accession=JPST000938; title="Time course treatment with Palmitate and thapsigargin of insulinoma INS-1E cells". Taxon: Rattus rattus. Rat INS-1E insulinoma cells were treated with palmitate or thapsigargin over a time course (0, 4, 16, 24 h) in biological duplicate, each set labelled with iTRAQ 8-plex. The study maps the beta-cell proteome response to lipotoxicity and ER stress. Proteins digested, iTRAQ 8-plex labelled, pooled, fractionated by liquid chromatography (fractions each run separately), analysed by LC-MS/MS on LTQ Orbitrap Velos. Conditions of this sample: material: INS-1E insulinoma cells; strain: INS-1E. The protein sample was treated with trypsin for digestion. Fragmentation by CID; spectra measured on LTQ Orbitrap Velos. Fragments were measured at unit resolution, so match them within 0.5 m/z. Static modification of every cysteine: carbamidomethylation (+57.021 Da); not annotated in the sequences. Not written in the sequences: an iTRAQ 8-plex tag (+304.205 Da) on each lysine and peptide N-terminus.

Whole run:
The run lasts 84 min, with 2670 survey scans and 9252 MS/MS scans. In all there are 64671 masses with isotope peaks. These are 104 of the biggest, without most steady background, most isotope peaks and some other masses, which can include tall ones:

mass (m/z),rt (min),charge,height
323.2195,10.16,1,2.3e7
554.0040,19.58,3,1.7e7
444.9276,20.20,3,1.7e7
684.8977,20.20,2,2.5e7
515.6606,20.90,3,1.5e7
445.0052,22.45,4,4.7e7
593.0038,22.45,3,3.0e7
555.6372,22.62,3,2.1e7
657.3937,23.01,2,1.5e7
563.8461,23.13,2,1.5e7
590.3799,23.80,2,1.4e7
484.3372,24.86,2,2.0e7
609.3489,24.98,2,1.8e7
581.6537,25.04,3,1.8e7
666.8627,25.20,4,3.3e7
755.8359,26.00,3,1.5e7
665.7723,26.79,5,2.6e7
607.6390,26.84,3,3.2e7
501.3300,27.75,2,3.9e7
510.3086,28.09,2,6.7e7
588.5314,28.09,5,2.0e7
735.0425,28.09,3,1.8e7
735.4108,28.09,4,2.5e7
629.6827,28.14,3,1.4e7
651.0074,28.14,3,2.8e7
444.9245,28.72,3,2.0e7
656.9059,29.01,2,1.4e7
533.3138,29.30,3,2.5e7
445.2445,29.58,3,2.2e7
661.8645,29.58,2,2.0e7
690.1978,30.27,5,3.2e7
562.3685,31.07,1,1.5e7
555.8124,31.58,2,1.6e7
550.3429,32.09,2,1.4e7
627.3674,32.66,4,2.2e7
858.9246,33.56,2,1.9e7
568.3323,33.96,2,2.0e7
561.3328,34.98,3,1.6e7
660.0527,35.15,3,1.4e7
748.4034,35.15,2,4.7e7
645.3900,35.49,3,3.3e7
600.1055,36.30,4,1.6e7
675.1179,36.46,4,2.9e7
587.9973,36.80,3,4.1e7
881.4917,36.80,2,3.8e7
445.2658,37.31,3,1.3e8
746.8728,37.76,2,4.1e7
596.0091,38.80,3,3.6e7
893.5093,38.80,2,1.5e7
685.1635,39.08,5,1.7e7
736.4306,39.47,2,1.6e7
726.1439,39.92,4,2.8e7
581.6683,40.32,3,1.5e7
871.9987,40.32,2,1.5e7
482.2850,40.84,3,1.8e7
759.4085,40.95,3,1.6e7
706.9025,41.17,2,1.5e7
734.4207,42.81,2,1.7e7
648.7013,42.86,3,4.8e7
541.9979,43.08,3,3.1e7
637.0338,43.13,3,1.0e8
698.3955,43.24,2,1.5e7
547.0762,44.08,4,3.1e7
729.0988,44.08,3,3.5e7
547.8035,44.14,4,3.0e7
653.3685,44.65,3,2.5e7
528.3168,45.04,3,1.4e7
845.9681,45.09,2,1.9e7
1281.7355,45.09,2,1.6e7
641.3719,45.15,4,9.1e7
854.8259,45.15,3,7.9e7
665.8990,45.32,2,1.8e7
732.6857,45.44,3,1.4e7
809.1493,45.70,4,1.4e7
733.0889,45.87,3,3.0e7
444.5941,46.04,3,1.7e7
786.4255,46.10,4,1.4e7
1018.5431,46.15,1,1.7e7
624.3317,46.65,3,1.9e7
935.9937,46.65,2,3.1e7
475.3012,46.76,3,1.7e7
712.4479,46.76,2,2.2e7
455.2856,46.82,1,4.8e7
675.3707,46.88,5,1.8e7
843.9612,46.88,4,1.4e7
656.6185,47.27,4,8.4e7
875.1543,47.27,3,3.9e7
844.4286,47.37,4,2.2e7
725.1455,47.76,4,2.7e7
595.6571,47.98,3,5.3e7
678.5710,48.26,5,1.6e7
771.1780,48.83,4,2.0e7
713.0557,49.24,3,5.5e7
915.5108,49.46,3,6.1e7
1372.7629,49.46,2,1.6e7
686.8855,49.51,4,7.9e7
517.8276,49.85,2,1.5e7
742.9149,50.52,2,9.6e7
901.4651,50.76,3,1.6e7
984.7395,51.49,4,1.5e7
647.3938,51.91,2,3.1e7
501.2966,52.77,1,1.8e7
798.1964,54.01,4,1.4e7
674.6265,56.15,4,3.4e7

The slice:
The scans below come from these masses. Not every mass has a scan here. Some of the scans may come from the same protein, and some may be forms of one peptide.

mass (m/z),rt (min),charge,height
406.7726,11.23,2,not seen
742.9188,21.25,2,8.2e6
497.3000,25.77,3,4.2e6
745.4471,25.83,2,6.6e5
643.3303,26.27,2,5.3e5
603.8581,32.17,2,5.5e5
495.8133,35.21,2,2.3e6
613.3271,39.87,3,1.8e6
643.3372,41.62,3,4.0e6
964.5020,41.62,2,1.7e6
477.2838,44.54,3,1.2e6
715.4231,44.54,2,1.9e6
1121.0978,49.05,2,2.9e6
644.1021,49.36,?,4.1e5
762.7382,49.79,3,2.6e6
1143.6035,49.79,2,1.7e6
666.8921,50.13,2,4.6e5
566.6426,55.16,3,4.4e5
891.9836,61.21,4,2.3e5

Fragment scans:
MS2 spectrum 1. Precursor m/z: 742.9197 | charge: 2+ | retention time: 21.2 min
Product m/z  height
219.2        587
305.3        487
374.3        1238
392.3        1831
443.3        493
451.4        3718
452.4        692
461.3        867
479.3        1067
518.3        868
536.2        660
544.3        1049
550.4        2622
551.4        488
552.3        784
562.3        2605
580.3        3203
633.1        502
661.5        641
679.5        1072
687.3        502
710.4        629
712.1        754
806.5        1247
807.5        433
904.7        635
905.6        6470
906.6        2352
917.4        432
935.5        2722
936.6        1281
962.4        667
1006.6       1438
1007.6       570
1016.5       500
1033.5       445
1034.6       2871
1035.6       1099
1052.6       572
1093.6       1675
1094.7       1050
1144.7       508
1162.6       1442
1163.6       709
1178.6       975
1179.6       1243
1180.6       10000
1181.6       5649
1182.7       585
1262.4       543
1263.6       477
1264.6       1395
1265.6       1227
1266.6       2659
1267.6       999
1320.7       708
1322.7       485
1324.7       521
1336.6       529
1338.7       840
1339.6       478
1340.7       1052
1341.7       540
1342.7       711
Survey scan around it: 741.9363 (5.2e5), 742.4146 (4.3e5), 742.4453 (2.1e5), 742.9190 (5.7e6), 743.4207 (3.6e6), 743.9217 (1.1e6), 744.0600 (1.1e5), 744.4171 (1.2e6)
Likeliest peptide: unassigned

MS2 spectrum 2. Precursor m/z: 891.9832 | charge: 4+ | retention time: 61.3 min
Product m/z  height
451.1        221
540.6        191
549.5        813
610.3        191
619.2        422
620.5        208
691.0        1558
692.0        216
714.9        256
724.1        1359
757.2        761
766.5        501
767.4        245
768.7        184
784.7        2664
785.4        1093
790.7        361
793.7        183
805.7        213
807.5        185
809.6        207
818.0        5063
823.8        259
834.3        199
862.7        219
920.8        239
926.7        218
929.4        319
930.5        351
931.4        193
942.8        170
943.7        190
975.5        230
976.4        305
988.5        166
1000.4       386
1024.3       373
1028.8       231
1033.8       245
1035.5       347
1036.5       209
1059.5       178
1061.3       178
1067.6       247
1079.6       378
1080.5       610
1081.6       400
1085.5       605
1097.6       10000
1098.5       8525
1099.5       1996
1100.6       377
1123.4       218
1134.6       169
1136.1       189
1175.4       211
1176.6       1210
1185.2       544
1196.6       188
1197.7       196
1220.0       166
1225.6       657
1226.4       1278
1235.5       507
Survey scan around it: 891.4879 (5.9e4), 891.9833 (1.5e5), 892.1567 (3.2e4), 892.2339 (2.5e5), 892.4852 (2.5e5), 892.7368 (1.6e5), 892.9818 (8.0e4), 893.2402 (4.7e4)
Likeliest peptide: EIAEAYLGKTVTNAVVTVPAYFNDSQR, 90%
Source protein: Heat shock cognate 71 kDa protein (Hspa8, P63018, Rattus norvegicus)
Ions assigned: y9²⁺ at 549.5 | y5 at 619.2 | y6 at 766.5 | y6+i at 767.4 | y7 at 929.4 | y8 at 1000.4 | y9-H2O at 1079.6 | y9-NH3 at 1080.5 | y9-NH3+i at 1081.6 | y9 at 1097.6 | y9+i at 1098.5 | b17-H2O²⁺ or b17-NH3²⁺ at 1176.6 | b17²⁺ at 1185.2

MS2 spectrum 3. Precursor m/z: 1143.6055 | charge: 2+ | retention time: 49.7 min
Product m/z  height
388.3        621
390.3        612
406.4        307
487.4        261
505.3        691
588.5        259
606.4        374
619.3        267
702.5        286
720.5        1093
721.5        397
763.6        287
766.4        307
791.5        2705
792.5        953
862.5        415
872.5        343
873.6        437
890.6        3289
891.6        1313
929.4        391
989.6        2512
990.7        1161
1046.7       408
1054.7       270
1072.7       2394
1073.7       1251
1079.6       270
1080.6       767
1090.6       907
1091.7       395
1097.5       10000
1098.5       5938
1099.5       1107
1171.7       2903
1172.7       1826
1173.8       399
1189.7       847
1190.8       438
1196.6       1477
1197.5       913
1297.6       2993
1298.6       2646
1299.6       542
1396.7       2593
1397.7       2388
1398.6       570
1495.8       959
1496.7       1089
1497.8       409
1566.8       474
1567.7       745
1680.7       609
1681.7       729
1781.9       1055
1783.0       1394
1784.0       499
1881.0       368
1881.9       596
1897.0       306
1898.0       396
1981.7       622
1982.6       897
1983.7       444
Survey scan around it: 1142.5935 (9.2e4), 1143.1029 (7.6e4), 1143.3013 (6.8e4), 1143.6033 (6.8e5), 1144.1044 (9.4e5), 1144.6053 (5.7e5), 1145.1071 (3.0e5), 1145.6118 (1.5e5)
Relative to scan 2, this peptide measures about 1278.71 Da lighter. The peaks in common include that scan's y5, y6, y7 and y9.
Likeliest peptide: TVTNAVVTVPAYFNDSQR, 99%
Source protein: Heat shock cognate 71 kDa protein (Hspa8, P63018, Rattus norvegicus)
Ions assigned: y3 at 390.3 | b1 at 406.4 | b2-H2O at 487.4 | b3-H2O at 588.5 | b3 at 606.4 | y5 at 619.3 | b4-H2O at 702.5 | b4 at 720.5 | b4+i at 721.5 | a5 at 763.6 | y6 at 766.4 | b5 at 791.5 | b5+i at 792.5 | a6 at 862.5 | b6-H2O at 872.5 | b6-NH3 at 873.6 | b6 at 890.6 | y7 at 929.4 | b7 at 989.6 | b7+i at 990.7 | b8-H2O at 1072.7 | y9-H2O at 1079.6 | y9-NH3 at 1080.6 | b8 at 1090.6 | b8+i at 1091.7 | y9 at 1097.5 | y9+i at 1098.5 | b9-H2O at 1171.7 | b9 at 1189.7 | b9+i at 1190.8 | y10 at 1196.6 | y10+i at 1197.5 | y11 at 1297.6 | y11+i at 1298.6 | y12 at 1396.7 | y12+i at 1397.7 | y13 at 1495.8 | y13+i at 1496.7 | y14 at 1566.8 | y15 at 1680.7 | y15+i at 1681.7 | y16 at 1781.9 | y16+i at 1783.0 | y17 at 1881.0 | b15 at 1897.0 | b15+i at 1898.0

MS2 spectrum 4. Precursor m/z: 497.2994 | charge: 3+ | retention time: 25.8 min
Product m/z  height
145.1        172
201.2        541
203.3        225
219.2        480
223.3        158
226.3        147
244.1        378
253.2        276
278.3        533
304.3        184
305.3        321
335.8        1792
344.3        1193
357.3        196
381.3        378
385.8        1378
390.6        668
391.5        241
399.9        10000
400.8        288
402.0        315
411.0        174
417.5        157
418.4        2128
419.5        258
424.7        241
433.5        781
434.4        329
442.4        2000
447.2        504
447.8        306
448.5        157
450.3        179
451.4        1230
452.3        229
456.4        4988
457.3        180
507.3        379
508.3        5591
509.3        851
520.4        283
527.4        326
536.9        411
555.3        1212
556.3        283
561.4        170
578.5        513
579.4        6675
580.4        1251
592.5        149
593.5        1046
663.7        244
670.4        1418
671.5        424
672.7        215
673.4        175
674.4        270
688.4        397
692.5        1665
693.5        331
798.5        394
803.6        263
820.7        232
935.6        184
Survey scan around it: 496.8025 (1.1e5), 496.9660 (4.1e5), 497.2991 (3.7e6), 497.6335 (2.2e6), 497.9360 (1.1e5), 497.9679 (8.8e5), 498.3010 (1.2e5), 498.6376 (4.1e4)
Likeliest peptide: LHDQLAGK, 99%
Source protein: Phosphatidylethanolamine-binding protein 1 (Pebp1, P31044, Rattus norvegicus)
Ions assigned: b2²⁺ at 278.3 | b3²⁺ at 335.8 | b4²⁺ at 399.9 | b1 at 418.4 | b1+i at 419.5 | y1 at 451.4 | y1+i at 452.3 | b5²⁺ at 456.4 | y2 at 508.3 | y2+i at 509.3 | b7²⁺ at 520.4 | a2 at 527.4 | y7²⁺ at 536.9 | b2 at 555.3 | b2+i at 556.3 | y3 at 579.4 | y3+i at 580.4 | b3 at 670.4 | b3+i at 671.5 | y4 at 692.5 | y4+i at 693.5 | b4 at 798.5 | y5-NH3 at 803.6 | y5 at 820.7 | y6 at 935.6

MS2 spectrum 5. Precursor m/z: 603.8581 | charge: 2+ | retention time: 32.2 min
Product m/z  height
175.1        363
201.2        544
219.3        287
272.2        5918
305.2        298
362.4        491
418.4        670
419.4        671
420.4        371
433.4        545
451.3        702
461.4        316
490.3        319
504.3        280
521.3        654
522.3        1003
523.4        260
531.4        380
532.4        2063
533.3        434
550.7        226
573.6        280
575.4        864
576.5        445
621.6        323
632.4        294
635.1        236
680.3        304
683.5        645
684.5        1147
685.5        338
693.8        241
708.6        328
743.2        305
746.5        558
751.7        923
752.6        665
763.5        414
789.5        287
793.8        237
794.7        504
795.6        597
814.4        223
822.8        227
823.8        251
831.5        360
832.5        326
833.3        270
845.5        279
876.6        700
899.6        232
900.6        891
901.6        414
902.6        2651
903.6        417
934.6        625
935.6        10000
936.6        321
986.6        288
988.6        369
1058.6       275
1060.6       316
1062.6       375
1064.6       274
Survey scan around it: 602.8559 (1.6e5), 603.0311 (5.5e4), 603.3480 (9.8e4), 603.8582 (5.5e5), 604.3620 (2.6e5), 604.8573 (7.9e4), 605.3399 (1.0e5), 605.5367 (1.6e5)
Likeliest peptide: GVNVSALSR, 80%
Source protein: V-type proton ATPase catalytic subunit A (Atp6v1a, A0A1W2Q641, Rattus norvegicus), if the peptide is right
Ions assigned: y1 at 175.1 | b1 at 362.4 | a2 at 433.4 | b2 at 461.4 | b3 at 575.4 | y6 at 632.4 | y7 at 746.5 | y8 at 845.5

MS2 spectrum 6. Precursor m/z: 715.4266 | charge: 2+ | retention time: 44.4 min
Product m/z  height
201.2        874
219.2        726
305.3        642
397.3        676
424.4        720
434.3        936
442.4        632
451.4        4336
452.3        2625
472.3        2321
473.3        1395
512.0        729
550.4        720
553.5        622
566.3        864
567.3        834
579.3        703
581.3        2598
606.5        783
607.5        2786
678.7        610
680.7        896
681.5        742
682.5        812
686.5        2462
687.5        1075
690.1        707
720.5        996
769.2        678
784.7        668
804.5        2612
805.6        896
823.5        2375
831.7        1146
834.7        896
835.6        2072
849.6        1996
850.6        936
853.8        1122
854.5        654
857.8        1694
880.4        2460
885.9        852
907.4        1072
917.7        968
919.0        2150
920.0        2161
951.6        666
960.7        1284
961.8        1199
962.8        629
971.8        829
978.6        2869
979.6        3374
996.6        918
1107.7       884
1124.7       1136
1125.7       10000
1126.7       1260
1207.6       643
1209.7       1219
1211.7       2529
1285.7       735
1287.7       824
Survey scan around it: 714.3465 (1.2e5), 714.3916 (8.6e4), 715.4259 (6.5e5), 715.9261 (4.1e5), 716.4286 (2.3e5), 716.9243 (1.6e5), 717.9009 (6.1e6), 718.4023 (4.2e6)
Likeliest peptide: FEELGVK, 99%
Source protein: Lactoylglutathione lyase (Glo1, Q6P7Q4, Rattus norvegicus)
Ions assigned: a1 at 424.4 | y1-NH3 at 434.3 | y1 at 451.4 | b1 at 452.3 | y2 at 550.4 | a2 at 553.5 | b2 at 581.3 | y3 at 607.5 | a3 at 682.5 | y4 at 720.5 | b4 at 823.5 | y5 at 849.6 | y5+i at 850.6 | b5 at 880.4 | a6 at 951.6 | y6-H2O at 960.7 | y6 at 978.6 | b6 at 979.6

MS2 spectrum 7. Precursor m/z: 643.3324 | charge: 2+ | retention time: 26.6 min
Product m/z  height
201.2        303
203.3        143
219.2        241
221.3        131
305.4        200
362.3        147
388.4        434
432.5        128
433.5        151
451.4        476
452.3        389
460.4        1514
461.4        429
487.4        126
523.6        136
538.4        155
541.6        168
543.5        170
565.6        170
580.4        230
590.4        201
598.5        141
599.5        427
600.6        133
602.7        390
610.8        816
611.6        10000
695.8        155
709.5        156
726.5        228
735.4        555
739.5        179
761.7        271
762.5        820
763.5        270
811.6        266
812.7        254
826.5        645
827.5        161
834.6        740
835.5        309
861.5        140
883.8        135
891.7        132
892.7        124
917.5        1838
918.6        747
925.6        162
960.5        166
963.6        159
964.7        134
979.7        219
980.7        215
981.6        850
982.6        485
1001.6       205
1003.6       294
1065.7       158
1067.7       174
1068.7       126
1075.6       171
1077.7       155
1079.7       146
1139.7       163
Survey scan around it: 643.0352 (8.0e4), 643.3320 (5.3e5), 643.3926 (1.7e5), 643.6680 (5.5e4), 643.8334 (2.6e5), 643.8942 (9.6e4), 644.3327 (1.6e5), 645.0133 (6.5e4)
Likeliest peptide: M[+15.9949]VCDVVSR, 90%
Source protein: Guanine nucleotide-binding protein G(o) subunit alpha (Gnao1, P59215, Rattus norvegicus)
Ions assigned: b1 at 452.3 | y4 at 460.4 | y4+i at 461.4 | y6 at 735.4 | b4 at 826.5 | b4+i at 827.5 | y7 at 834.6 | y7+i at 835.5

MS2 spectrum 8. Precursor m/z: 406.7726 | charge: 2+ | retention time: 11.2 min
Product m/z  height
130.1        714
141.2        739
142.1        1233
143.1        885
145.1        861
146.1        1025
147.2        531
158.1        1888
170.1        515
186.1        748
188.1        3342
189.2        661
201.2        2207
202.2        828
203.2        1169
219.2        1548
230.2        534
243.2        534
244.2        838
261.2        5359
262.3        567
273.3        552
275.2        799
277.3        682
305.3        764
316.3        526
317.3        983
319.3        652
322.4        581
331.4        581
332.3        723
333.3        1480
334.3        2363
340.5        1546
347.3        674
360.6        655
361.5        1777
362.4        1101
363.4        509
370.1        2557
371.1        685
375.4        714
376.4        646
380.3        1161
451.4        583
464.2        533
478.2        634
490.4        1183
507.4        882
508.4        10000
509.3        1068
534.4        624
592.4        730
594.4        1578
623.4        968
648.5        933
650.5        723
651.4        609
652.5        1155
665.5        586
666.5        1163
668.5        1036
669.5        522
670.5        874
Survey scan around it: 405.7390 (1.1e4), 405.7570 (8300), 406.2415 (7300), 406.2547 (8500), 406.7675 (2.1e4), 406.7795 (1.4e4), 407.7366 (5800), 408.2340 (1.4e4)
Likeliest peptide: unknown

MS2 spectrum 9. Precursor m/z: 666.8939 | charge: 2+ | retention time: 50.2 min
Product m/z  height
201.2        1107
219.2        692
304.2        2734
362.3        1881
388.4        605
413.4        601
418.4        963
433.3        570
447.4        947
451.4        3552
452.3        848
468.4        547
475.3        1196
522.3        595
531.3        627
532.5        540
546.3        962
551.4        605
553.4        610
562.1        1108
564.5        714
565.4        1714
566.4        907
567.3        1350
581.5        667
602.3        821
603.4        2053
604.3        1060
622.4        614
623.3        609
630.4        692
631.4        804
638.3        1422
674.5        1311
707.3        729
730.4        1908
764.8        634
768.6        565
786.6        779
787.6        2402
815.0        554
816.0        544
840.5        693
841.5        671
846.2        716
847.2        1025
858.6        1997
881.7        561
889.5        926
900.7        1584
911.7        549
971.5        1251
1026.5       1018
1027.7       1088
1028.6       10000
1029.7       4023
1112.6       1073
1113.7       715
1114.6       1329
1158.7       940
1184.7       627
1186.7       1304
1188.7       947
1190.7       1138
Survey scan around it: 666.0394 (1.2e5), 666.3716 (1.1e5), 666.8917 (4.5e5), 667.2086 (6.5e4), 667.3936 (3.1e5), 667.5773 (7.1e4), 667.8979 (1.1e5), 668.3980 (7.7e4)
Likeliest peptide: GLQALLEER, 99%
Source protein: Coiled-coil and C2 domain-containing protein 1B (Cc2d1b, Q5FVK6, Rattus norvegicus)
Ions assigned: y2 at 304.2 | b1 at 362.3 | y3 at 433.3 | a2 at 447.4 | b2 at 475.3 | y4 at 546.3 | b3 at 603.4 | b3+i at 604.3 | b4 at 674.5 | y6 at 730.4 | b5 at 787.6 | y7-H2O at 840.5 | y7 at 858.6 | b6 at 900.7 | y8 at 971.5 | b8 at 1158.7

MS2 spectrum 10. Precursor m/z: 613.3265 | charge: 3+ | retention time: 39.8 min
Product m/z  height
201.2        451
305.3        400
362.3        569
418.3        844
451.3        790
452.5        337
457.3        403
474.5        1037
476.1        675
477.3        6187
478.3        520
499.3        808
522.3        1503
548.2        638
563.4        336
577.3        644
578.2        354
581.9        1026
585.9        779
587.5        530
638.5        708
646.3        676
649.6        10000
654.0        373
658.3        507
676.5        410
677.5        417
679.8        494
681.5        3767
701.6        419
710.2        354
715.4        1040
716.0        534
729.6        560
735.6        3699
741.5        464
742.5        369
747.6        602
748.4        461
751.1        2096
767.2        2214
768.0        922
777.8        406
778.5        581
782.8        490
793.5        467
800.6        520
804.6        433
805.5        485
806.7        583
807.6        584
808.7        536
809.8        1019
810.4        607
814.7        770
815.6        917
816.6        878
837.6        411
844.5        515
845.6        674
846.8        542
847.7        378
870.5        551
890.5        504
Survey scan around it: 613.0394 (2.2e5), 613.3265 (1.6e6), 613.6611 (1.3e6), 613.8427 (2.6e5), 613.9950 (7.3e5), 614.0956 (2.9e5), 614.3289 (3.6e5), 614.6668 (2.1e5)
Likeliest peptide: GDTAVREELM[+15.9949]AAVR, 99%
Source protein: 26S proteasome non-ATPase regulatory subunit 6 (Psmd6, Q6PCT9, Rattus norvegicus)
Ions assigned: b1 at 362.3 | b2 at 477.3 | b2+i at 478.3 | y5 at 563.4 | b8²⁺ at 581.9 | b4 at 649.6 | y6 at 676.5 | y12²⁺ at 681.5 | y7 at 805.5

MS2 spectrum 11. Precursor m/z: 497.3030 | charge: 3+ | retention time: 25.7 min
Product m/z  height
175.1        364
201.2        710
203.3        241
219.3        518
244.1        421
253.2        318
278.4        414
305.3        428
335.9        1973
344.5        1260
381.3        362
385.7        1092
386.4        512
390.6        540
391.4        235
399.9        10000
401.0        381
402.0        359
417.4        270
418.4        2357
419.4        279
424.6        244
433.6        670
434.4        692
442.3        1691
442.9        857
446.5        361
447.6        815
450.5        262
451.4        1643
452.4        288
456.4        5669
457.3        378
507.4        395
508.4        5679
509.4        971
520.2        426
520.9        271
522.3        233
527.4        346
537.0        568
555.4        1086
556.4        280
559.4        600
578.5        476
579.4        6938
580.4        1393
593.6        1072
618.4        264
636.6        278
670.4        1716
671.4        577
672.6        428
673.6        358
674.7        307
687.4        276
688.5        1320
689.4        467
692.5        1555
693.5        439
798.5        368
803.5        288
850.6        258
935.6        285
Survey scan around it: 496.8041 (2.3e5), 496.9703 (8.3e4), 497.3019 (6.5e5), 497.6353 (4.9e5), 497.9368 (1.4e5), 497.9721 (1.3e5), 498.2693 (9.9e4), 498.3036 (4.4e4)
The same precursor as scan 4 and at about the same time. The peaks in common include that scan's b4²⁺, b5²⁺, y1, y2, y3, y4, y6 and y7²⁺.
Likeliest peptide: LHDQLAGK, 99%
Source protein: Phosphatidylethanolamine-binding protein 1 (Pebp1, P31044, Rattus norvegicus)
Ions assigned: b3²⁺ at 335.9 | b4²⁺ at 399.9 | b1 at 418.4 | b1+i at 419.4 | y1-NH3 at 434.4 | b5-H2O²⁺ or b5-NH3²⁺ at 447.6 | y1 at 451.4 | y1+i at 452.4 | b5²⁺ at 456.4 | y2 at 508.4 | y2+i at 509.4 | a2 at 527.4 | y7²⁺ at 537.0 | b2 at 555.4 | b2+i at 556.4 | y3 at 579.4 | y3+i at 580.4 | b3 at 670.4 | b3+i at 671.4 | y4 at 692.5 | y4+i at 693.5 | b4 at 798.5 | y6 at 935.6

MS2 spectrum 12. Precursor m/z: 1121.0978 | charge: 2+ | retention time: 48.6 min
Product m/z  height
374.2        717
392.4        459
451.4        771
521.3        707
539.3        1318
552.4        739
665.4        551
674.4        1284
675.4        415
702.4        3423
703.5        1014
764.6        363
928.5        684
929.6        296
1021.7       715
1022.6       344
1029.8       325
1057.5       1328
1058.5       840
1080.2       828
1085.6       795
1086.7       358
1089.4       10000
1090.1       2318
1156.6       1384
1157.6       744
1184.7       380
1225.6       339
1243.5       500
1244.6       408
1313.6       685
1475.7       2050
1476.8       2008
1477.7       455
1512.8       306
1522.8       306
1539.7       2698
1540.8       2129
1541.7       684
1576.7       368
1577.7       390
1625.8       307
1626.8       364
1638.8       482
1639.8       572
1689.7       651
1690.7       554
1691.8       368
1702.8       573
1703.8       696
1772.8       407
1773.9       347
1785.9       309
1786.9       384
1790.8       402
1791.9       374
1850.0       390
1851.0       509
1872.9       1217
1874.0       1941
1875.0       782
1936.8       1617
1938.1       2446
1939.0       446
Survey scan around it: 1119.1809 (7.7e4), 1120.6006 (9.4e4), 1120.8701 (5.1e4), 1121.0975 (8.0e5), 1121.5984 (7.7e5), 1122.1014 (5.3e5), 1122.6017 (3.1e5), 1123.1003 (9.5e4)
Likeliest peptide: SFYPEEVSSM[+15.9949]VLTK, 99%
Source protein: Heat shock cognate 71 kDa protein (Hspa8, P63018, Rattus norvegicus)
Ions assigned: b1 at 392.4 | y1 at 451.4 | b2-H2O at 521.3 | b2 at 539.3 | y2 at 552.4 | y3 at 665.4 | a3 at 674.4 | b3 at 702.4 | b3+i at 703.5 | y4 at 764.6 | b5 at 928.5 | b5+i at 929.6 | b6 at 1057.5 | b6+i at 1058.5 | y7 at 1085.6 | y7+i at 1086.7 | b7 at 1156.6 | b7+i at 1157.6 | y8 at 1184.7 | b8-H2O at 1225.6 | b8 at 1243.5 | b8+i at 1244.6 | b10 at 1477.7 | y11-NH3 at 1522.8 | y11 at 1539.7 | y11+i at 1540.8 | b11 at 1576.7 | b11+i at 1577.7 | b12 at 1689.7 | b12+i at 1690.7 | y12 at 1702.8 | y12+i at 1703.8 | b13-H2O at 1772.8 | b13 at 1790.8 | b13+i at 1791.9 | y13 at 1850.0 | y13+i at 1851.0

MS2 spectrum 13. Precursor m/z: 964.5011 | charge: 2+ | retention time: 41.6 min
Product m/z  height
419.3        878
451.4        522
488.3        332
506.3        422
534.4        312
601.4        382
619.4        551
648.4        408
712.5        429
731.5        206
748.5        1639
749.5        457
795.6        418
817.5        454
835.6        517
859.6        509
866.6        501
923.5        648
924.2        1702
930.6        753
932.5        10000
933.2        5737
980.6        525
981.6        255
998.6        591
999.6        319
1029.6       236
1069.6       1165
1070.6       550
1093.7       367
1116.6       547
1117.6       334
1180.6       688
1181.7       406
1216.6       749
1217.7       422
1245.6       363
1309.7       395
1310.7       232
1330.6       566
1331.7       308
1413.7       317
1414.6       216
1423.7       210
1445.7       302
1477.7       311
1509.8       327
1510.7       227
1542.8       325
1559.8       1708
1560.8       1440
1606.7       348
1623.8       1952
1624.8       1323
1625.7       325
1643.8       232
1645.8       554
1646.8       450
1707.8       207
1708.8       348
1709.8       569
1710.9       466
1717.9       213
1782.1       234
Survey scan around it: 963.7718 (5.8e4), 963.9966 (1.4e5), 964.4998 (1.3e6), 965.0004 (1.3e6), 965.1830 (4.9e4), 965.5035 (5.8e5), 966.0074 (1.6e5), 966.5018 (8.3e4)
Likeliest peptide: NSLESYAFNM[+15.9949]K, 99%
Source protein: Heat shock cognate 71 kDa protein (Hspa8, P63018, Rattus norvegicus)
Ions assigned: b1 at 419.3 | y1 at 451.4 | b2-H2O at 488.3 | b2 at 506.3 | b3-H2O at 601.4 | b3 at 619.4 | y3 at 712.5 | b4-NH3 at 731.5 | b4 at 748.5 | b4+i at 749.5 | b5-H2O at 817.5 | b5 at 835.6 | y4 at 859.6 | y5 at 930.6 | b6-H2O at 980.6 | b6 at 998.6 | b6+i at 999.6 | b7 at 1069.6 | b7+i at 1070.6 | y6 at 1093.7 | y7 at 1180.6 | y7+i at 1181.7 | b8 at 1216.6 | b8+i at 1217.7 | y8 at 1309.7 | y8+i at 1310.7 | b9 at 1330.6 | b9+i at 1331.7 | b10 at 1477.7 | y10 at 1509.8 | y10+i at 1510.7

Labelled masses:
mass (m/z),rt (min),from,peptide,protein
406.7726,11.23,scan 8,unlabelled,-
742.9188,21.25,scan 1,unlabelled,-
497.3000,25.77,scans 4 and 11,LHDQLAGK,Pebp1
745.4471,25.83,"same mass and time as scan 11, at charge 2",LHDQLAGK,Pebp1
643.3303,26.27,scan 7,M[+15.9949]VCDVVSR,Gnao1
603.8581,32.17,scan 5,GVNVSALSR (uncertain),"Atp6v1a, if the peptide is right"
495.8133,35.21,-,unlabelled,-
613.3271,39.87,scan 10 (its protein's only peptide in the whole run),GDTAVREELM[+15.9949]AAVR,Psmd6 (rests on one peptide)
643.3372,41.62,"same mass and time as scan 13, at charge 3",NSLESYAFNM[+15.9949]K,Hspa8
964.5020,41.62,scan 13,NSLESYAFNM[+15.9949]K,Hspa8
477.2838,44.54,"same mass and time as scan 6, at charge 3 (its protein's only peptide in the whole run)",FEELGVK,Glo1 (rests on one peptide)
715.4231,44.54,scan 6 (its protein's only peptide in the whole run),FEELGVK,Glo1 (rests on one peptide)
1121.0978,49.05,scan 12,SFYPEEVSSM[+15.9949]VLTK,Hspa8
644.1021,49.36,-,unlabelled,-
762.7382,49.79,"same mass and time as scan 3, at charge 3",TVTNAVVTVPAYFNDSQR,Hspa8
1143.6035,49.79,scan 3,TVTNAVVTVPAYFNDSQR,Hspa8
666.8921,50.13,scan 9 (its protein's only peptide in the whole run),GLQALLEER,Cc2d1b (rests on one peptide)
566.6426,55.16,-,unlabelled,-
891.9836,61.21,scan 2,EIAEAYLGKTVTNAVVTVPAYFNDSQR,Hspa8

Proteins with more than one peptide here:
- Scans 2, 3, 12 and 13: 4 peptides of Heat shock cognate 71 kDa protein (Hspa8, P63018, Rattus norvegicus). These scans cover residues 113-126, 129-155 and 540-550 of its 646 residues.